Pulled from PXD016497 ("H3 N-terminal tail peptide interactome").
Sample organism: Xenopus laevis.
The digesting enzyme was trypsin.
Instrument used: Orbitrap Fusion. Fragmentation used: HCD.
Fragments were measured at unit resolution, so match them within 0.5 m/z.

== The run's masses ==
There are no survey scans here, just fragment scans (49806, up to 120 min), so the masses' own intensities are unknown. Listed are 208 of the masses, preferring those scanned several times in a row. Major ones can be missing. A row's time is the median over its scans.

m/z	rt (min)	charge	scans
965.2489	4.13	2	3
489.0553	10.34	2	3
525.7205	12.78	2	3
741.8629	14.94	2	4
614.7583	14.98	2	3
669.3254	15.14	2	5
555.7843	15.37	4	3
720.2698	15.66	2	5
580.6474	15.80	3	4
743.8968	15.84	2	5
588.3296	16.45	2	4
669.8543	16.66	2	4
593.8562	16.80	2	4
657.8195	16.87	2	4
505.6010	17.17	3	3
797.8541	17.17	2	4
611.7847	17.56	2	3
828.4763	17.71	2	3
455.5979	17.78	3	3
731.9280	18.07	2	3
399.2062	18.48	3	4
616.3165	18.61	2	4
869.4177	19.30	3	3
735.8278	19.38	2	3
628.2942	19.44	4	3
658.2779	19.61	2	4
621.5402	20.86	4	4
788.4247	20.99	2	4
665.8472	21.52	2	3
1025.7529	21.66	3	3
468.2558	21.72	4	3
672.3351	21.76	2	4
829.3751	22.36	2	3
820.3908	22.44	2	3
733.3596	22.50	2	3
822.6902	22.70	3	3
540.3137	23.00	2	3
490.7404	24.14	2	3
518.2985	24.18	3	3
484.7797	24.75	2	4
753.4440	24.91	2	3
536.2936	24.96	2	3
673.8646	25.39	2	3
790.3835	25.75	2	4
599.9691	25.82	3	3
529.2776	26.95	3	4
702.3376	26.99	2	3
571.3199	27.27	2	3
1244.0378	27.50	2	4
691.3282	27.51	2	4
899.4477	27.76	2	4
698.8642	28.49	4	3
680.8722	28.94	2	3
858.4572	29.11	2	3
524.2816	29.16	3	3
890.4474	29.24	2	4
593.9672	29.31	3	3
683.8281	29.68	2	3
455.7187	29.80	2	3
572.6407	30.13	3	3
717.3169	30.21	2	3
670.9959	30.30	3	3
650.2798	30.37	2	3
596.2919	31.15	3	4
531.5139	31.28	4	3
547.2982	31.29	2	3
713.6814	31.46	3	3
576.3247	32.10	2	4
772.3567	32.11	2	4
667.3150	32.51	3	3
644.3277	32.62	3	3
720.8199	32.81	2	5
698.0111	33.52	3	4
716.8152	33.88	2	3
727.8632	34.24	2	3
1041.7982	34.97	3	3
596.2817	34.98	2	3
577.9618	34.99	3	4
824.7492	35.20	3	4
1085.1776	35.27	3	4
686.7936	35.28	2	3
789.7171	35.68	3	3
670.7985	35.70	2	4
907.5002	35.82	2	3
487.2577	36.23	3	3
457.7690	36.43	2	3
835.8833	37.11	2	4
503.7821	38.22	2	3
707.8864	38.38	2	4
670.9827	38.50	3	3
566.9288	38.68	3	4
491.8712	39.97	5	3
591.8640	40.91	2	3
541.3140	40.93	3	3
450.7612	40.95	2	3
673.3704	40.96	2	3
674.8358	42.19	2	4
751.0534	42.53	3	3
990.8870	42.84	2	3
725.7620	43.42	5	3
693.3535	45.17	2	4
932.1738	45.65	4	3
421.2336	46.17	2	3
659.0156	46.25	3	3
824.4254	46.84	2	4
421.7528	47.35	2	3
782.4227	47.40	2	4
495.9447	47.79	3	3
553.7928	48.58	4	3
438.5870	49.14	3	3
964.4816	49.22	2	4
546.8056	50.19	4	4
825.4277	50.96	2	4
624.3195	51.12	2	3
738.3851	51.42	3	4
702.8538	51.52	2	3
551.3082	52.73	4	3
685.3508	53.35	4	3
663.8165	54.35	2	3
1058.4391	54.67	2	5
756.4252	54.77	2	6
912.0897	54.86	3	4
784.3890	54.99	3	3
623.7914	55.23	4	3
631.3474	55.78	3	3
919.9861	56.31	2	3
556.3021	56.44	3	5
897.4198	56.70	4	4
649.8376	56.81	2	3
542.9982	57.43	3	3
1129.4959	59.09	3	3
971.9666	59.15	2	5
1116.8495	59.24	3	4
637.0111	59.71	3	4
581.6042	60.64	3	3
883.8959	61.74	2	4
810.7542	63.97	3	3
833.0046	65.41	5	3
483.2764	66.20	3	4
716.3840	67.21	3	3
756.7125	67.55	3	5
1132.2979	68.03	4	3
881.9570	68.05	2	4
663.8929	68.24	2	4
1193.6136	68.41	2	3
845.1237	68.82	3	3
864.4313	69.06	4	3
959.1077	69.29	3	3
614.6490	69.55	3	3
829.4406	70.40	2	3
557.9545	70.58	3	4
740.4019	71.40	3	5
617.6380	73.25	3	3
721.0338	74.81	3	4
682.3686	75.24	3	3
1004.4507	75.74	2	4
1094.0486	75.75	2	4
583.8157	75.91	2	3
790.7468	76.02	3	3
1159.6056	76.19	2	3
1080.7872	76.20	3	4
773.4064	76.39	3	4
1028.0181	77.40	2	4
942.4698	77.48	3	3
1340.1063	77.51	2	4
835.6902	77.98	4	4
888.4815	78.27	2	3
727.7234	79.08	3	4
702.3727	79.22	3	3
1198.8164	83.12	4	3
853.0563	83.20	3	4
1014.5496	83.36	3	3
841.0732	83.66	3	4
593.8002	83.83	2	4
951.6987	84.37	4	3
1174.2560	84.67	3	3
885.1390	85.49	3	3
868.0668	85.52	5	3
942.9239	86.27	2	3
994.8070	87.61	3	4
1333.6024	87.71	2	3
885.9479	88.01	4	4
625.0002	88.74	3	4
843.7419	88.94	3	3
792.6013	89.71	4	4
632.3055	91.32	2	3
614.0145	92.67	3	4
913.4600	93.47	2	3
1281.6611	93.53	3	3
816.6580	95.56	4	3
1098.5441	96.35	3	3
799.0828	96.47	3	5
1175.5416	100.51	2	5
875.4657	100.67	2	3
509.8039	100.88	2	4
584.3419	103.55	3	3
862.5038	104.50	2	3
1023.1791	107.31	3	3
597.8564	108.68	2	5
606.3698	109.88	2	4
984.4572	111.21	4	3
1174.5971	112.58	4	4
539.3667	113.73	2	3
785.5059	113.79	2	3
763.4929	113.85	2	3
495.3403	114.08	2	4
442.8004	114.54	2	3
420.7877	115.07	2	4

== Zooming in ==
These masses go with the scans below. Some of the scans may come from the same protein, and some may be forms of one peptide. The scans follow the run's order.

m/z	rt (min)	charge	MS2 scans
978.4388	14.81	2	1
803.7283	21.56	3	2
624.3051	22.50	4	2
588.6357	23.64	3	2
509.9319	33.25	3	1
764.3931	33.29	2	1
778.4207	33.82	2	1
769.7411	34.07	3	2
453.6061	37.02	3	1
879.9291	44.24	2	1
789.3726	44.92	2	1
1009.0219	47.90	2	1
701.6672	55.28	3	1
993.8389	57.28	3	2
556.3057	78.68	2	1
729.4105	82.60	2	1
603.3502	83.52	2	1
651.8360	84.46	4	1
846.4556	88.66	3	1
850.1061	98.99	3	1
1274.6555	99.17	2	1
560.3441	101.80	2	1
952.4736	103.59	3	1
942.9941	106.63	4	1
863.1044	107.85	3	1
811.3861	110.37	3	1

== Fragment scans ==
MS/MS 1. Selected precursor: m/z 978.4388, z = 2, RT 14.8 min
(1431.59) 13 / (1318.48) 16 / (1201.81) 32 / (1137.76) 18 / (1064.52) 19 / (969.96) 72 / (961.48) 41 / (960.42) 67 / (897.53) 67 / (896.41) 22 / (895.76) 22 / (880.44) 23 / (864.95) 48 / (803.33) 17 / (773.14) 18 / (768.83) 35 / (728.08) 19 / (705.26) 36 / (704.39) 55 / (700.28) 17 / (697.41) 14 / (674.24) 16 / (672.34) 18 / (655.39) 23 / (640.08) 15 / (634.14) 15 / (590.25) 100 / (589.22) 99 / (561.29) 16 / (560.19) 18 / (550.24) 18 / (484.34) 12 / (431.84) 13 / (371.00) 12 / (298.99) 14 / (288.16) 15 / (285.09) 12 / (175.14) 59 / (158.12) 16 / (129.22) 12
What each peak is: 560.19 = y(6); 697.41 = y(7) +H; 175.14 = b(2) +SS; 129.22 = y(1)-H2O; 672.34 = y(14)-H2O++; 634.14 = b(7)-H2O
Candidate peptides:
1. SSSADFGSFNSTAHSAAPSK | 60%

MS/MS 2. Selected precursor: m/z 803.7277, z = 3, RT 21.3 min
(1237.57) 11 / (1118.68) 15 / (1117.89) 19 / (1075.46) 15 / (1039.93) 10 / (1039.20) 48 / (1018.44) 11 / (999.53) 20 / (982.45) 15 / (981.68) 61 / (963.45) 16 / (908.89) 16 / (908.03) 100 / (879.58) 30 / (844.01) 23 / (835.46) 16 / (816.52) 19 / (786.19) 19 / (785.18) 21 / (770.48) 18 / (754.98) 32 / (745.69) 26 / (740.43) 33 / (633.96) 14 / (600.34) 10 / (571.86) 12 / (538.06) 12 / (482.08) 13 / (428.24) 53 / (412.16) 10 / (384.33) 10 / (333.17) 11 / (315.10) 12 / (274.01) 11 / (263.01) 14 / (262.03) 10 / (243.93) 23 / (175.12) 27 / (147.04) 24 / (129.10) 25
What each peak is: 147.04 = y(1) +K; 428.24 = y(4) +PAL; 740.43 = y(7) +PSK; 999.53 = y(10) +STA; 1237.57 = y(12) +TH; 770.48 = y(15)++ +NST; 844.01 = y(16)++ +F; 879.58 = y(17)++ +A; 908.03 = y(18)++ +G; 981.68 = y(19)++ +F; 1039.20 = y(20)++ +D; 1117.89 = y(22)++ +SA; 745.69 = y(22)+++; 175.12 = b(2) +SS; 262.03 = b(3) +S; 333.17 = b(4) +A; 835.46 = b(17)++; 1039.93 = b(21)++; 1075.46 = b(22)++ +A; 754.98 = b(23)+++ +L; 129.10 = y(1)-H2O; 315.10 = b(4)-H2O
Candidate peptides:
1. SSSADFGAFNSTTHSTAPSKPALK | 99%

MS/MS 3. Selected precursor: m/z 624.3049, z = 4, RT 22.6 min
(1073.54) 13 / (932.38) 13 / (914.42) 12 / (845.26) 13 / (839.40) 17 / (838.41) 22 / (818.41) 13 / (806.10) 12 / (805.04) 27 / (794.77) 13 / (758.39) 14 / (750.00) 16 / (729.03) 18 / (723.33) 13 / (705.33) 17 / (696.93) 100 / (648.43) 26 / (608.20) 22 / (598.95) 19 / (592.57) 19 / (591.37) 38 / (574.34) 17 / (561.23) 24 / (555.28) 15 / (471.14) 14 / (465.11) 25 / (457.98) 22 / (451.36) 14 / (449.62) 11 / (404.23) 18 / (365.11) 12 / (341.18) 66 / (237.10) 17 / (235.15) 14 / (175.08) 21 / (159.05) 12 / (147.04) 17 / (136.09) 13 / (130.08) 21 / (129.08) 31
What each peak is: 147.04 = y(1) +K; 404.23 = y(3) +TR; 705.33 = y(6) +ADD; 818.41 = y(7) +I; 648.43 = y(11)++; 696.93 = y(12)++ +P; 465.11 = y(12)+++; 758.39 = b(7); 845.26 = b(8) +S; 129.08 = y(1)-H2O; 591.37 = b(12)-H2O++; 175.08 = a(2); 914.42 = b(9)-H2O or y(8)-H2O; 932.38 = y(8) or b(9); 136.09 = imm(Y)
Candidate peptides:
1. DSALHAYSSVAPPEHNIADDTRK | 90%

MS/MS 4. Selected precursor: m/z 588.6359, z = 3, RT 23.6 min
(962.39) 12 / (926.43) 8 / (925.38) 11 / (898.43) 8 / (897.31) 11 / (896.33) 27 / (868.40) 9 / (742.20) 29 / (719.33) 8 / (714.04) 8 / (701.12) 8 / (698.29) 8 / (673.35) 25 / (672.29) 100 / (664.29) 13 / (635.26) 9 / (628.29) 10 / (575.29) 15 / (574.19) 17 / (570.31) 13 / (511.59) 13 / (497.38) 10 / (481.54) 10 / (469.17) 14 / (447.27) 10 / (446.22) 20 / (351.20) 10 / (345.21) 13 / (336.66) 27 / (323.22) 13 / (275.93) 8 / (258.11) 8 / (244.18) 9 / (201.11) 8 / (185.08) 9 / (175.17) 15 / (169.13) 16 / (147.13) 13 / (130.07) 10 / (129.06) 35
What each peak is: 175.17 = y(1) +R; 664.29 = y(5); 258.11 = b(2) +KE; 672.29 = b(7); 336.66 = b(7)++; 275.93 = y(2) or y(4)++; 673.35 = b(7) M+1
Candidate peptides:
1. KEGWGGGGTRNLQFTR | 65%

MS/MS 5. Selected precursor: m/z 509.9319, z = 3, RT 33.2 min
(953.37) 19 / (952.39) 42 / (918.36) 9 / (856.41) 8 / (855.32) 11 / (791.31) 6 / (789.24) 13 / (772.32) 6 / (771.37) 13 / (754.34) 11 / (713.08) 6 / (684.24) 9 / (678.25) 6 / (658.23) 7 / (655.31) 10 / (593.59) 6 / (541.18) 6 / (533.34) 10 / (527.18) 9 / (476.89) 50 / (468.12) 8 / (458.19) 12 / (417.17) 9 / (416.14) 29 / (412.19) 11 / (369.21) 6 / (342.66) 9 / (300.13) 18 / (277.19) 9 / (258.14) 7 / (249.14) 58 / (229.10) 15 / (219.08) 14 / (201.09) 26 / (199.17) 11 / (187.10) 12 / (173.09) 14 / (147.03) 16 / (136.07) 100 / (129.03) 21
What each peak is: 147.03 = y(1) +K; 412.19 = y(3) +HQ; 527.18 = y(4) +D; 655.31 = y(5) +Q; 754.34 = y(6) +V; 855.32 = y(7) +T; 952.39 = y(8) +P; 476.89 = y(8)++; 533.34 = y(9)++ +L; 277.19 = b(2) +YL; 129.03 = y(1)-H2O; 258.14 = y(2)-NH3; 249.14 = a(2); 136.07 = imm(Y); 953.37 = y(8) M+1
Candidate peptides:
1. YLADLPTVQDHQK | 99%

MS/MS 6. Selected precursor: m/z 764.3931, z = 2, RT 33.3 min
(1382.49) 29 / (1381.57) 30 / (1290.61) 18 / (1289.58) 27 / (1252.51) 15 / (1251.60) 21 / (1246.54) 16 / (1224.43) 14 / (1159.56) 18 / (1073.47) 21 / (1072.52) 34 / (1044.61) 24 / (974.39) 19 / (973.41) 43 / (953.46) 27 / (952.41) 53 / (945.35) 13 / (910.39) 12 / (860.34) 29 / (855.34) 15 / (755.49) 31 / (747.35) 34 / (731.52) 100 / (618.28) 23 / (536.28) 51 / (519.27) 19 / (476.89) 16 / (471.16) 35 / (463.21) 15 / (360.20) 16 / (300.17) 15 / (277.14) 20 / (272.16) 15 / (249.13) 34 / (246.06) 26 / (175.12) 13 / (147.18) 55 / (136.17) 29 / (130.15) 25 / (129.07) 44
Same neutral mass as scan 5, at another charge and at about the same time. Recurring here: scan 5's b(2), y(1), y(7), y(8) and y(8)++.
What each peak is: 147.18 = y(1) +K; 855.34 = y(7); 952.41 = y(8) +P; 476.89 = y(8)++; 1251.60 = y(11) +ADL; 277.14 = b(2) +YL; 463.21 = b(4) +AD; 1381.57 = b(12); 129.07 = y(1)-H2O; 249.13 = a(2); 755.49 = prec-H2O++; 953.46 = y(8) M+1; 1252.51 = y(11) M+1; 1382.49 = b(12) M+1
Candidate peptides:
1. YLADLPTVQDHQK | 90%

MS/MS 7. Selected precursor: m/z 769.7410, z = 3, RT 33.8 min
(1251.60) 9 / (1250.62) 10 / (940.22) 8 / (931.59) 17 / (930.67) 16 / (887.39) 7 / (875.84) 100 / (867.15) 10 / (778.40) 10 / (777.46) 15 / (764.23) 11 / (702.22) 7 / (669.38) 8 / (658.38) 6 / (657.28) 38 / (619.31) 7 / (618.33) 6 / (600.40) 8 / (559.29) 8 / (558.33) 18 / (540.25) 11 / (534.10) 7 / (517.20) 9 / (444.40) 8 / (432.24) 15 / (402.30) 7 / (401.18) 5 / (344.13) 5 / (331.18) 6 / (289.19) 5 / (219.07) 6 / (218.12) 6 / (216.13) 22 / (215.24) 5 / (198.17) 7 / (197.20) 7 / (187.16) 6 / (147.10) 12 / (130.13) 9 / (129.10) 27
What each peak is: 147.10 = y(1) +K; 218.12 = y(2) +A; 289.19 = y(3) +A; 887.39 = y(9); 444.40 = y(9)++; 1250.62 = y(12) +TFD; 777.46 = y(15)++ +GFV; 875.84 = y(17)++ +PV; 669.38 = y(19)+++ +KQ; 215.24 = b(2) +LT; 216.13 = b(4)++ +SK; 558.33 = b(5) +Q; 129.10 = y(1)-H2O; 401.18 = y(4)-NH3; 600.40 = y(7)-NH3; 197.20 = b(2)-H2O; 540.25 = b(5)-H2O; 187.16 = a(2); 402.30 = a(4); 930.67 = y(18)-H2O++ or a(9); 559.29 = b(5) M+1; 1251.60 = y(12) M+1
Candidate peptides:
1. LTSKQPVGFVTFDNRAGAEAAK | 90%

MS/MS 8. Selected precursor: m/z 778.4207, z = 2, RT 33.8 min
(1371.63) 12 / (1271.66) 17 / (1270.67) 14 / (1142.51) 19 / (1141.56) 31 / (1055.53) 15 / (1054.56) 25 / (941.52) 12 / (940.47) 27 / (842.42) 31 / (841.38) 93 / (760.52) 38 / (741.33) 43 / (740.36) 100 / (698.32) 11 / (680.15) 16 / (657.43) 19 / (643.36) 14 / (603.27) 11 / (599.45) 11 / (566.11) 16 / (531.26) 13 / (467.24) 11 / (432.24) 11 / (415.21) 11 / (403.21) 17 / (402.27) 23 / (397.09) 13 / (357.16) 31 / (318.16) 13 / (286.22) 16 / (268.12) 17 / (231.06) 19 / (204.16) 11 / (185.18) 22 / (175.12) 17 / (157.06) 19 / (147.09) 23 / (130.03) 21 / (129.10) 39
What each peak is: 147.09 = y(1) +K; 357.16 = y(3) +PI; 643.36 = y(7); 740.36 = y(8) +P; 841.38 = y(9) +T; 940.47 = y(10) +V; 1054.56 = y(11) +N; 1141.56 = y(12) +S; 1270.67 = y(13) +E; 1371.63 = y(14) +T; 185.18 = b(2) +AL; 286.22 = b(3) +T; 415.21 = b(4) +E; 129.10 = y(1)-H2O; 268.12 = b(3)-H2O; 397.09 = b(4)-H2O; 698.32 = b(7)-NH3; 157.06 = a(2); 741.33 = y(8) M+1; 842.42 = y(9) M+1; 941.52 = y(10) M+1; 1055.53 = y(11) M+1; 1142.51 = y(12) M+1
Candidate peptides:
1. ALTESNVTPGGTAPIK | 99%

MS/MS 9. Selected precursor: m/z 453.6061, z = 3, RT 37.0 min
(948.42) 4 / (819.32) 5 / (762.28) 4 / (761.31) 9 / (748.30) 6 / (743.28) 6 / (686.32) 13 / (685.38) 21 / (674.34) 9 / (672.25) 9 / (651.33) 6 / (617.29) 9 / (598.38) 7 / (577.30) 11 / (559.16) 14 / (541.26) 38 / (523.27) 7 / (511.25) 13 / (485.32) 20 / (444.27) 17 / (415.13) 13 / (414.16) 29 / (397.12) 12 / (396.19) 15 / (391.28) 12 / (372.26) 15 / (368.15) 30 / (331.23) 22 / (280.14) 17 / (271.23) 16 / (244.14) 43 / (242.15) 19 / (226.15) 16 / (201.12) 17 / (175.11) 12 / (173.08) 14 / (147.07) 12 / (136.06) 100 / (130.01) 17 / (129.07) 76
What each peak is: 147.07 = y(1) +K; 244.14 = y(2) +P; 372.26 = y(3) +K; 485.32 = y(4) +L; 598.38 = y(5) +I; 685.38 = y(6) +S; 414.16 = b(4); 511.25 = b(5) +P; 674.34 = b(6) +Y; 761.31 = b(7) +S; 129.07 = y(1)-H2O; 226.15 = y(2)-H2O; 396.19 = b(4)-H2O; 743.28 = b(7)-H2O; 271.23 = a(3); 136.06 = imm(Y); 762.28 = b(7) M+1
Candidate peptides:
1. KGLDPYSILKPK | 98%

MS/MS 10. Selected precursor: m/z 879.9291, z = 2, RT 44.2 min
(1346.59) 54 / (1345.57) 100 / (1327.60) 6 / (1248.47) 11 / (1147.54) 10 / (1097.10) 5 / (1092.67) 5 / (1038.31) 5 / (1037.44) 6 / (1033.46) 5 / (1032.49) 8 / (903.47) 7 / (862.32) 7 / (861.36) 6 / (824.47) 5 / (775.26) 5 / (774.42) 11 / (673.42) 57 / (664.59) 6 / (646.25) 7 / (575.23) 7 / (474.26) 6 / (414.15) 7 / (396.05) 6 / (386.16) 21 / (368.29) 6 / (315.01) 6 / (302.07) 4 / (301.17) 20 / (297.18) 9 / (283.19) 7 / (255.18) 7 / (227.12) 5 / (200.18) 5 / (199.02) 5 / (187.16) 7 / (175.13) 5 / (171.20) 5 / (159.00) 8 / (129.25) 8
What each peak is: 175.13 = y(1) +R; 474.26 = y(4) +GLE; 575.23 = y(5) +T; 646.25 = y(6) +A; 774.42 = y(7) +Q; 903.47 = y(8) +E; 1032.49 = y(9) +E; 1147.54 = y(10) +D; 1248.47 = y(11) +T; 1345.57 = y(12) +P; 673.42 = y(12)++; 187.16 = b(2) +SV; 301.17 = b(4) +GG; 414.15 = b(5) +I; 1327.60 = y(12)-H2O; 227.12 = b(3)-NH3; 283.19 = b(4)-H2O; 159.00 = a(2); 386.16 = a(5); 775.26 = y(7) M+1; 1033.46 = y(9) M+1; 1346.59 = y(12) M+1
Candidate peptides:
1. SVGGIPTDEEQATGLER | 99%

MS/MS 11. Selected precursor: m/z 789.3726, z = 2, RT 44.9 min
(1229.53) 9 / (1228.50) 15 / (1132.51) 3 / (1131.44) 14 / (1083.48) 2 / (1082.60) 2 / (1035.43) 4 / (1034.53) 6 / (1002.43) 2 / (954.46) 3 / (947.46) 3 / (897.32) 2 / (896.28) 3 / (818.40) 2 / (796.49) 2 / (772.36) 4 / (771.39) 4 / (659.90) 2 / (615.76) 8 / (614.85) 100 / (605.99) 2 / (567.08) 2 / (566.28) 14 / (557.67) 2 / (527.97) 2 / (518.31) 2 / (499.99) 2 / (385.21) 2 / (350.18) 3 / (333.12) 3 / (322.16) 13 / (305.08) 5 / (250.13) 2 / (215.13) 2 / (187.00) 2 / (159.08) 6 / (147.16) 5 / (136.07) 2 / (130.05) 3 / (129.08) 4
What each peak is: 147.16 = y(1) +K; 518.31 = y(4) +QGW; 818.40 = y(7) +ATQ; 947.46 = y(8) +E; 1034.53 = y(9) +S; 1131.44 = y(10) +P; 566.28 = y(10)++; 614.85 = y(11)++ +P; 350.18 = b(2) +WY; 129.08 = y(1)-H2O; 322.16 = a(2); 1228.50 = y(11) or b(11)-NH3; 136.07 = imm(Y); 1035.43 = y(9) M+1; 1132.51 = y(10) M+1
Candidate peptides:
1. WYPPSEATQQGWK | 99%

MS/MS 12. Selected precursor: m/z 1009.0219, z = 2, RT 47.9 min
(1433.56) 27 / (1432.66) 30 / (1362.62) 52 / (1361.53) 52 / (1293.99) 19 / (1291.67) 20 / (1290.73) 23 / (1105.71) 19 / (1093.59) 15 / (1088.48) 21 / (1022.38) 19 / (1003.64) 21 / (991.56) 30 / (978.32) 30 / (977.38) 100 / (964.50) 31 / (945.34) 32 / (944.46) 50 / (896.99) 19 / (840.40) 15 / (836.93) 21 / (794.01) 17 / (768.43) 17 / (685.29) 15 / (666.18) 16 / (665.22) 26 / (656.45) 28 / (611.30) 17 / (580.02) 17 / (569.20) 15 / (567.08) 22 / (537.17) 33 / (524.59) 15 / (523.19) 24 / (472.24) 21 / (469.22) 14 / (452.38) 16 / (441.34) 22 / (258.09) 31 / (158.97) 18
What each peak is: 537.17 = y(5); 665.22 = y(6) +Q; 977.38 = y(9) +PSQ; 1105.71 = y(10) +Q; 1290.73 = y(12) +GQ; 1361.53 = y(13) +A; 1432.66 = y(14) +A; 472.24 = b(4); 656.45 = b(6) +LA; 1088.48 = y(10)-NH3; 1022.38 = b(10)-H2O; 158.97 = imm(W); 978.32 = y(9) M+1; 1291.67 = y(12) M+1; 1362.62 = y(13) M+1; 1433.56 = y(14) M+1
Candidate peptides:
1. LAWTLAAGQQPSQQSTTTK | 90%

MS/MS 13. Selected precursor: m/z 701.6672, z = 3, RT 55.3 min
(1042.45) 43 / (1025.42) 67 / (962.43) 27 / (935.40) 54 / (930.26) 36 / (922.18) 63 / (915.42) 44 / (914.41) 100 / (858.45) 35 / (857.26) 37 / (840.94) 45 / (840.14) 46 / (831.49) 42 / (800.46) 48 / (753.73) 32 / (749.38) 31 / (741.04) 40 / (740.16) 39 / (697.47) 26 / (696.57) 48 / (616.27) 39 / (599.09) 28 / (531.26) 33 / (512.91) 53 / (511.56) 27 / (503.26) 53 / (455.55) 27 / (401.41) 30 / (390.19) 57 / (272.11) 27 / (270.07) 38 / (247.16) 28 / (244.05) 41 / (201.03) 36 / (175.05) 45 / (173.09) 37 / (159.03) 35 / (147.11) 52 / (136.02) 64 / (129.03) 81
What each peak is: 147.11 = y(1) +K; 390.19 = y(3) +NE; 503.26 = y(4) +I; 616.27 = y(5) +L; 800.46 = y(7) +PS; 914.41 = y(9) +GG; 1042.45 = y(10) +Q; 201.03 = b(2) +(+42.01)-AS; 962.43 = b(9); 129.03 = y(1)-H2O; 270.07 = b(3)-H2O; 173.09 = a(2); 531.26 = b(10)++ or b(5); 915.42 = y(9) M+1
Candidate peptides:
1. (+42.01)-ASSDQTDQSVQGGPSLINEK | 99%

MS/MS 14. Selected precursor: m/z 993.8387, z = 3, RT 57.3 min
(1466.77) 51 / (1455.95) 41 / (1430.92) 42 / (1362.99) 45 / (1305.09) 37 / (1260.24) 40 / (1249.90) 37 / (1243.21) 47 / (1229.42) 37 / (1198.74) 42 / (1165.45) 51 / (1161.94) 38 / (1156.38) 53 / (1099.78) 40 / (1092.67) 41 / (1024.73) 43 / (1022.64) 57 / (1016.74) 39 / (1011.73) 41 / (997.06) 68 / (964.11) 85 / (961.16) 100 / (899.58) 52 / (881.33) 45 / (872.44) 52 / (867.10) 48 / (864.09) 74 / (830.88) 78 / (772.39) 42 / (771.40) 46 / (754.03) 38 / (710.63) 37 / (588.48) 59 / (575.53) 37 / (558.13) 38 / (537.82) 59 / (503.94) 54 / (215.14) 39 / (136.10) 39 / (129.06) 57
What each peak is: none made
Candidate peptides: unidentified

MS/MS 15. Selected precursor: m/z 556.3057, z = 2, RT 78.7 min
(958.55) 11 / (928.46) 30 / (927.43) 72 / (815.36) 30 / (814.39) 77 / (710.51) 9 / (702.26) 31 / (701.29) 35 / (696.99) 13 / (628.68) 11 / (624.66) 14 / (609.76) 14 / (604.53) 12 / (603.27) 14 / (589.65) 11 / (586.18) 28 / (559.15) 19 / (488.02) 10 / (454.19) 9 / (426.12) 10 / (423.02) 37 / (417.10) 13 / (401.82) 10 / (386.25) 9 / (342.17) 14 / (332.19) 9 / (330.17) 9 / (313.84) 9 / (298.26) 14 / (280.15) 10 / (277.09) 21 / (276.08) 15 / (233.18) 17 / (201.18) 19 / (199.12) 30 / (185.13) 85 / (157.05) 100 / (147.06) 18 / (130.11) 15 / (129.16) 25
What each peak is: 147.06 = y(1) +K; 276.08 = y(2) +E; 423.02 = y(3) +F; 586.18 = y(4) +Y; 701.29 = y(5) +D; 814.39 = y(6) +L; 927.43 = y(7) +L; 185.13 = b(2) +AL; 298.26 = b(3) +L; 129.16 = y(1)-H2O; 280.15 = b(3)-H2O; 157.05 = a(2); 815.36 = y(6) M+1; 928.46 = y(7) M+1
Candidate peptides:
1. ALLLDYFEK | 99%

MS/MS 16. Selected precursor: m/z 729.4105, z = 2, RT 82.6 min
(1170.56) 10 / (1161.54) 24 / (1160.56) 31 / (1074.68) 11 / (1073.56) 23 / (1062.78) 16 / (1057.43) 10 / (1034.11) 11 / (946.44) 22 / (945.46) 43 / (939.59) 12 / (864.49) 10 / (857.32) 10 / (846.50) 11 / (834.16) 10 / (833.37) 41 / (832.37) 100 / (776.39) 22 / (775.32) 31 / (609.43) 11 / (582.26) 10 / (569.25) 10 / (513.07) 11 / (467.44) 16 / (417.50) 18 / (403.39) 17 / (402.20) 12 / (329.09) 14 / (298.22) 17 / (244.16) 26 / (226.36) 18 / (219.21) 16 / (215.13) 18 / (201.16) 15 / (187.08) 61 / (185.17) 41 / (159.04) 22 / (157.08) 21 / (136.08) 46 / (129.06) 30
What each peak is: 402.20 = y(4); 775.32 = y(7) +PEF; 832.37 = y(8) +G; 945.46 = y(9) +L; 1073.56 = y(10) +Q; 1160.56 = y(11) +S; 185.17 = b(2) +AL; 298.22 = b(3) +L; 215.13 = y(2)-NH3; 609.43 = b(6)-NH3; 157.08 = a(2) or y(1)-H2O; 833.37 = y(8) M+1; 946.44 = y(9) M+1; 1074.68 = y(10) M+1; 1161.54 = y(11) M+1
Candidate peptides:
1. ALLSQLGPEFGLGR | 99%

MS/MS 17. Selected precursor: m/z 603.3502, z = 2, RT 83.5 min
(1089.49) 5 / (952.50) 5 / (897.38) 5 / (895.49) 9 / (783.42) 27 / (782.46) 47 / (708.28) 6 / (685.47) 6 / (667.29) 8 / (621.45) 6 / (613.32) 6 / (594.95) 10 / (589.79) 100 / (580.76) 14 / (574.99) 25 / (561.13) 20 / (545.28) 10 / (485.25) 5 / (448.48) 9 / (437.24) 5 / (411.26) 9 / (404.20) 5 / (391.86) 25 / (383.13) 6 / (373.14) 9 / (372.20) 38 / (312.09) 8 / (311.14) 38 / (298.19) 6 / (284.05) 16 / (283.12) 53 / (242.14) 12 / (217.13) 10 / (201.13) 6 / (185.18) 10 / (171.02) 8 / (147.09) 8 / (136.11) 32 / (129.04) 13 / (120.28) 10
What each peak is: 147.09 = y(1) +K; 372.20 = y(4) +PGA; 485.25 = y(5) +L; 685.47 = y(7) +SL; 782.46 = y(8) +P; 391.86 = y(8)++; 895.49 = y(9) +L; 448.48 = y(9)++; 311.14 = b(2) +FY; 129.04 = y(1)-H2O; 201.13 = y(2)-NH3; 283.12 = a(2); 136.11 = imm(Y); 373.14 = y(4) M+1; 783.42 = y(8) M+1
Candidate peptides:
1. FYLPSLLPGAK | 99%

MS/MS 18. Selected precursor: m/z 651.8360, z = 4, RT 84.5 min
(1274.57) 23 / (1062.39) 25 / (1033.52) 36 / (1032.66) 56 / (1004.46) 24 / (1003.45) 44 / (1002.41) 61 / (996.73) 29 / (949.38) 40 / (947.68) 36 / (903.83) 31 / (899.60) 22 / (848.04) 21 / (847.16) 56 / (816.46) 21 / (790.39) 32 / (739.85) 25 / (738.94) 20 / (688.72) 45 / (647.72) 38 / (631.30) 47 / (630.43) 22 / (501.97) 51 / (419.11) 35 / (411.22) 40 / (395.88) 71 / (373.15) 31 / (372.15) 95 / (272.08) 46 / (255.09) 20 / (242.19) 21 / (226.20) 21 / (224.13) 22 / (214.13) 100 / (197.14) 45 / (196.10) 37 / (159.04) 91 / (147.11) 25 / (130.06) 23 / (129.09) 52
What each peak is: 147.11 = y(1) +K; 372.15 = y(3) +PQ; 790.39 = y(6) +FRD; 395.88 = y(6)++; 1002.41 = y(8) +PD; 501.97 = y(8)++; 816.46 = y(14)++; 947.68 = y(16)++ +FD; 1032.66 = y(18)++ +GL; 688.72 = y(18)+++; 242.19 = b(2) +QI; 129.09 = y(1)-H2O; 224.13 = b(2)-H2O; 214.13 = a(2); 159.04 = imm(W); 373.15 = y(3) M+1; 1003.45 = y(8) M+1
Candidate peptides:
1. QIWLGLFDDRSSAIPDFRDPQK | 90%

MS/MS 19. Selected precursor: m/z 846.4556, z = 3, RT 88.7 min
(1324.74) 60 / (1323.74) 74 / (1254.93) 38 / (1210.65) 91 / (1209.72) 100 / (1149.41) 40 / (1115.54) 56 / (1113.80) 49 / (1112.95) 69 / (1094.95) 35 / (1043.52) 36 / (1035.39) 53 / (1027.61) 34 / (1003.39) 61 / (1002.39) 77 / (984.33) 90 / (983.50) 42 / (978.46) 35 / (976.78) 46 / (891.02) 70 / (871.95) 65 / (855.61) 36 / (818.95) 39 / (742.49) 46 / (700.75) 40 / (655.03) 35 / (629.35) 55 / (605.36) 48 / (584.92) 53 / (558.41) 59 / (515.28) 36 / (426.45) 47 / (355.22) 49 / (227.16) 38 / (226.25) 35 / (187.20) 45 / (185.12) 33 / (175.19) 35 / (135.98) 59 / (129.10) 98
What each peak is: 175.19 = y(1) +R; 515.28 = y(4) +QIV; 629.35 = y(5) +N; 742.49 = y(6) +L; 855.61 = y(7) +L; 983.50 = y(8) +Q; 1209.72 = y(10) +PE; 605.36 = y(10)++; 1323.74 = y(11) +N; 1002.39 = b(9); 1115.54 = b(10) +I; 558.41 = b(10)++; 135.98 = imm(Y); 1003.39 = b(9) M+1; 1210.65 = y(10) M+1; 1324.74 = y(11) M+1
Candidate peptides:
1. AHYNVTTTNIVNPEQLLNQIVR | 99%

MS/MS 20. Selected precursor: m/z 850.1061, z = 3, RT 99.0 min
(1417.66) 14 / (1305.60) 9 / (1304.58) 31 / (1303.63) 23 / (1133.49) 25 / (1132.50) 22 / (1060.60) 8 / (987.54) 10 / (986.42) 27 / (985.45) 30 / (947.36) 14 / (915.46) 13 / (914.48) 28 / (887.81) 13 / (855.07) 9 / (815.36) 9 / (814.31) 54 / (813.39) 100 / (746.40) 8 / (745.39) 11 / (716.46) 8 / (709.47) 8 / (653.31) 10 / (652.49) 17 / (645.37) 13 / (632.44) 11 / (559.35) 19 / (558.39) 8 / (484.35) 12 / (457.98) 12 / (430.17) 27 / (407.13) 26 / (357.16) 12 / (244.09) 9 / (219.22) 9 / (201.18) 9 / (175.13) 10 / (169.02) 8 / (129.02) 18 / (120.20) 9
What each peak is: 175.13 = y(1) +R; 430.17 = y(4) +PSA; 558.39 = y(5) +Q; 645.37 = y(6) +S; 813.39 = y(8) +PA; 407.13 = y(8)++; 914.48 = y(9) +T; 457.98 = y(9)++; 985.45 = y(10) +A; 1132.50 = y(11) +F; 129.02 = b(2)++ +KQ; 632.44 = b(5) +FDL; 745.39 = b(6) +L; 947.36 = b(8) +SD; 1060.60 = b(9) +L; 559.35 = b(10)++ +G; 1303.63 = b(12) +AD; 652.49 = b(12)++; 716.46 = y(14)++ or y(7); 814.31 = y(8) M+1; 915.46 = y(9) M+1
Candidate peptides:
1. KQFDLLSDLGADIFATPASQPSAR | 99%

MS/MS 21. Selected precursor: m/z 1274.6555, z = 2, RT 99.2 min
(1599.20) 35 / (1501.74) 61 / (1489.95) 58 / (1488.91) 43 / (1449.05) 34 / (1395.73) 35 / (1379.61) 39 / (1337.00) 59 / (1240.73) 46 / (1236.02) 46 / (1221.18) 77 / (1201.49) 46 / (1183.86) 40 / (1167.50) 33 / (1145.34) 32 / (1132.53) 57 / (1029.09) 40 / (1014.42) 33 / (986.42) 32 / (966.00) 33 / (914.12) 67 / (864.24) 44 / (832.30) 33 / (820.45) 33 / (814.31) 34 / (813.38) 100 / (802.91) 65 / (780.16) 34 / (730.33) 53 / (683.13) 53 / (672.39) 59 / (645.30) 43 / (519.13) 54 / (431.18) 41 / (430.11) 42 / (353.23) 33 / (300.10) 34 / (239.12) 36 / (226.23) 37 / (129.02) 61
Same neutral mass as scan 20, in a different charge state and at about the same time. The peaks in common include that scan's y(4), y(6), y(8) and y(11).
What each peak is: 430.11 = y(4); 645.30 = y(6) +SQ; 813.38 = y(8) +PA; 1132.53 = y(11) +FAT; 1488.91 = y(15); 519.13 = b(4); 832.30 = b(7) +LLS; 239.12 = b(2)-H2O; 814.31 = y(8) M+1
Candidate peptides:
1. KQFDLLSDLGADIFATPASQPSAR | 90%

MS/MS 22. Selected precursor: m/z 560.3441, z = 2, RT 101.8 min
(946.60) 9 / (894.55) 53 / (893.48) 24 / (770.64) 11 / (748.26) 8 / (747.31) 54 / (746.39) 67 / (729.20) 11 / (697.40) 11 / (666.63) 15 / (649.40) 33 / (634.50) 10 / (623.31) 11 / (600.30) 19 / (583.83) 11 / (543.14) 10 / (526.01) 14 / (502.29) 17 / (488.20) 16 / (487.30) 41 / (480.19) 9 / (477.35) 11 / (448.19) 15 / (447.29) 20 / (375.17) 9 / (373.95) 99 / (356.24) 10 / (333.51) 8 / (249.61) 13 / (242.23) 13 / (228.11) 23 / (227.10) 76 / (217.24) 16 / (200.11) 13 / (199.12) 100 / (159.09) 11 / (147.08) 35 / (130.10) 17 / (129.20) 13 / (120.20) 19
What each peak is: 147.08 = y(1) +K; 502.29 = y(4) +ELI; 649.40 = y(5) +F; 746.39 = y(6) +P; 373.95 = y(6)++; 893.48 = y(7) +F; 447.29 = y(7)++; 227.10 = b(2) +LL; 130.10 = y(1)-NH3; 242.23 = y(2)-H2O; 600.30 = b(5)-H2O; 199.12 = a(2); 356.24 = b(3)-H2O or y(3)-NH3
Candidate peptides:
1. LLFPFELIK | 99%

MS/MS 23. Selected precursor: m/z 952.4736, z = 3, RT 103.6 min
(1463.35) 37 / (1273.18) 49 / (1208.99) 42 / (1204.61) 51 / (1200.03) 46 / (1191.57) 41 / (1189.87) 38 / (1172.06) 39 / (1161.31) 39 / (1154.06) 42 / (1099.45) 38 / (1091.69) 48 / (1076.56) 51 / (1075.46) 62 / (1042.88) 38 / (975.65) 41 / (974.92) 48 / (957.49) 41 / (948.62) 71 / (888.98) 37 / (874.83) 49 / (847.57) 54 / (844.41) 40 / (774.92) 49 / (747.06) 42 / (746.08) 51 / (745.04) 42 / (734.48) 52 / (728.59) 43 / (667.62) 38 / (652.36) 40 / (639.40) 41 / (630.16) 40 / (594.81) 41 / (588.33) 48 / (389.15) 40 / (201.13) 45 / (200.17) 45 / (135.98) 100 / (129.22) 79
What each peak is: 948.62 = y(8); 1204.61 = y(10) +QK; 201.13 = b(2) +VT; 1191.57 = b(11); 135.98 = imm(Y)
Candidate peptides:
1. VTISSQYPGEEDEESQKFLTNGLRK | 60%
2. SSDNAPQKEVYFMGLIDILTHYDAK | 10%
More than one peptide fits the precursor and some of the fragments.

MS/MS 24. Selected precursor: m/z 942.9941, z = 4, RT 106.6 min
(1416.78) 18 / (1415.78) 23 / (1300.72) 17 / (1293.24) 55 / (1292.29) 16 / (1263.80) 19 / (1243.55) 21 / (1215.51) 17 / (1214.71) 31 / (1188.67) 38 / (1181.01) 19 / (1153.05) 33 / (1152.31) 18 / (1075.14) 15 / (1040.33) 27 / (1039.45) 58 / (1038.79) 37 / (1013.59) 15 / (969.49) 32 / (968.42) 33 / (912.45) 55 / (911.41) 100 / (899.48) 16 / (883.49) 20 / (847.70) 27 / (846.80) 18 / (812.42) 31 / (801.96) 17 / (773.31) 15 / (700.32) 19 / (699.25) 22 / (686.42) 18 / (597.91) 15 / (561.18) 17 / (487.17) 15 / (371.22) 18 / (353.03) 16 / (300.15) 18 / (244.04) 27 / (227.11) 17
What each peak is: 561.18 = y(5); 773.31 = y(15)++; 1153.05 = y(22)++; 699.25 = b(6); 812.42 = b(7) +L; 911.41 = b(8) +V; 968.42 = b(9) +G; 597.91 = b(11)++ +PE; 883.49 = a(8); 846.80 = b(16)++ or y(16)++; 1038.79 = y(20)++ or b(20)++; 912.45 = b(8) M+1
Candidate peptides:
1. RLNEGELVGPESLANIGDVLFTGTADGQILKIEDGK | 90%

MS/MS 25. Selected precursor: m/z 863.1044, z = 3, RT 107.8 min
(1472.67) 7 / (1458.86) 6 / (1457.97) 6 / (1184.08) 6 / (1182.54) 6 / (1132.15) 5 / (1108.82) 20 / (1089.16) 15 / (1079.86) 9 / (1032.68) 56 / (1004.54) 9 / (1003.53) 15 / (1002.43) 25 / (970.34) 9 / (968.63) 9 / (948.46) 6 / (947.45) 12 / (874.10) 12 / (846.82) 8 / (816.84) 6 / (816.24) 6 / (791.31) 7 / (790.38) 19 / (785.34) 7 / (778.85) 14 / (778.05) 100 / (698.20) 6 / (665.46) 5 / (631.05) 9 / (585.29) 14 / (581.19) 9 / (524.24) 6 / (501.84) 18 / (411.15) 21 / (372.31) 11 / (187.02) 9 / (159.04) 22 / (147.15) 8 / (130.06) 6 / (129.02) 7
Compared with scan 18, this peptide measures about 17.02 Da lighter. The peaks in common include that scan's y(1), y(3), y(6), y(8), y(8)++, y(14)++, y(16)++ and y(18)++.
What each peak is: 147.15 = y(1) +K; 372.31 = y(3) +PQ; 187.02 = y(3)++; 790.38 = y(6) +FRD; 1002.43 = y(8) +PD; 501.84 = y(8)++; 816.84 = y(14)++; 874.10 = y(15)++ +D; 947.45 = y(16)++ +F; 1032.68 = y(18)++ +GL; 1089.16 = y(19)++ +L; 1182.54 = y(20)++ +W; 411.15 = b(3) +(-17.03)-QIW; 524.24 = b(4) +L; 581.19 = b(5) +G; 1472.67 = b(13); 1108.82 = b(19)++; 129.02 = y(1)-H2O; 159.04 = imm(W); 791.31 = y(6) M+1; 1003.53 = y(8) M+1
Candidate peptides:
1. (-17.03)-QIWLGLFDDRSSAIPDFRDPQK | 99%

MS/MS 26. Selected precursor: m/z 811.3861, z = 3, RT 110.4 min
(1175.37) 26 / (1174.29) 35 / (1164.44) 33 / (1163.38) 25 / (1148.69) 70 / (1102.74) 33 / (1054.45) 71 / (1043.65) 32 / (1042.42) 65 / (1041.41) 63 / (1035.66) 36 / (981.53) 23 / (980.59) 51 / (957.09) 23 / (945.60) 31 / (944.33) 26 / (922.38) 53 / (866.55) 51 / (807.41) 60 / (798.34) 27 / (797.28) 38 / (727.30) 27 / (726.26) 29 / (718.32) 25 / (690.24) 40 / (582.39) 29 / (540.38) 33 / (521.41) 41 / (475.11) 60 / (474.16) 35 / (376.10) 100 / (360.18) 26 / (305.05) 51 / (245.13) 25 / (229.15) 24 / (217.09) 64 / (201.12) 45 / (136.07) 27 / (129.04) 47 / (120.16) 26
What each peak is: 540.38 = y(4); 726.26 = y(6) +AD; 797.28 = y(7) +A; 944.33 = y(8) +F; 1041.41 = y(9) +P; 521.41 = y(9)++; 980.59 = y(18)++; 1054.45 = y(19)++ +F; 1102.74 = y(20)++ +P; 229.15 = b(2) +ID; 129.04 = y(1)-H2O; 201.12 = a(2); 120.16 = imm(F)
Candidate peptides:
1. IDPFGGDPFKDSDPFAADVFFK | 90%

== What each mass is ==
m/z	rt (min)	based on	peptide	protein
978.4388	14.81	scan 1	SSSADFGSFNSTAHSAAPSK (uncertain)	a variant or close relative of agfg1.L, if the peptide is right
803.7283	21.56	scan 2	SSSADFGAFNSTTHSTAPSKPALK	agfg1.L
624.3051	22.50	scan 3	DSALHAYSSVAPPEHNIADDTRK	cep85.S
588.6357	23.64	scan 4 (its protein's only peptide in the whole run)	KEGWGGGGTRNLQFTR (uncertain)	myo1f.L, if the peptide is right (rests on one peptide)
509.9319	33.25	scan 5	YLADLPTVQDHQK	cep85.S
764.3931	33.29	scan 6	YLADLPTVQDHQK	cep85.S
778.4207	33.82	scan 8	ALTESNVTPGGTAPIK	tmem214-b
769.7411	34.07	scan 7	LTSKQPVGFVTFDNRAGAEAAK	rbpms2
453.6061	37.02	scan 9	KGLDPYSILKPK	cox5b.2.L
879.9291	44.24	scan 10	SVGGIPTDEEQATGLER	cox5b.2.L
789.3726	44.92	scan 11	WYPPSEATQQGWK	rbpms2
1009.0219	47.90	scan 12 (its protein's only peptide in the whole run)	LAWTLAAGQQPSQQSTTTK	tubgcp3 (rests on one peptide)
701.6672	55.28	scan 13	(+42.01)-ASSDQTDQSVQGGPSLINEK	pex14.L
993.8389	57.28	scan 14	no label	-
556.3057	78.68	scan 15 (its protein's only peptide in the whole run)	ALLLDYFEK	rts (rests on one peptide)
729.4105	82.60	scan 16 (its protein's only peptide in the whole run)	ALLSQLGPEFGLGR	zar1l.L (or a close relative) (rests on one peptide)
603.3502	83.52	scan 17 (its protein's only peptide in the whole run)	FYLPSLLPGAK	glt8d1 (rests on one peptide)
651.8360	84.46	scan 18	QIWLGLFDDRSSAIPDFRDPQK	agfg1.L
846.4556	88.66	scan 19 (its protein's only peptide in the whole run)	AHYNVTTTNIVNPEQLLNQIVR	melk (rests on one peptide)
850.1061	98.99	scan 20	KQFDLLSDLGADIFATPASQPSAR	agfg1.L
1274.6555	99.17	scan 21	KQFDLLSDLGADIFATPASQPSAR	agfg1.L
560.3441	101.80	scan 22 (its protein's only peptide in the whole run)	LLFPFELIK	slc27a6.L (rests on one peptide)
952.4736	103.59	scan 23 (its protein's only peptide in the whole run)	VTISSQYPGEEDEESQKFLTNGLRK (uncertain)	slc38a4.L, if the peptide is right (rests on one peptide)
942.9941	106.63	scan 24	RLNEGELVGPESLANIGDVLFTGTADGQILKIEDGK	apmap.L
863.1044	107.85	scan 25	(-17.03)-QIWLGLFDDRSSAIPDFRDPQK	agfg1.L
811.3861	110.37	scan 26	IDPFGGDPFKDSDPFAADVFFK	Epidermal growth factor receptor substrate 15 (A0A974HPG0)

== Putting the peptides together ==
- Scans 2, 18, 20, 21 and 25: 3 peptides of Arf-GAP domain and FG repeat-containing protein 1 isoform X3 (agfg1.L, A0A8J0VDJ3). These scans cover residues 91-112, 197-220 and 250-273 of its 514 residues. Scan 1 may belong here too.
- Scans 3, 5 and 6: 2 peptides of Centrosomal protein 85kDa S homeolog isoform X1 (cep85.S, A0A1L8H7B4). These scans cover residues 117-139 and 419-431 of its 711 residues.
- Scans 7 and 11: 2 peptides of RNA-binding protein with multiple splicing 2 (rbpms2, Q9YGP5). These scans cover residues 53-74 and 179-191 of its 196 residues.
- Scans 9 and 10: 2 peptides of Cytochrome c oxidase subunit 5B, mitochondrial (cox5b.2.L, Q6INN4). These scans cover residues 35-51 and 59-70 of its 131 residues.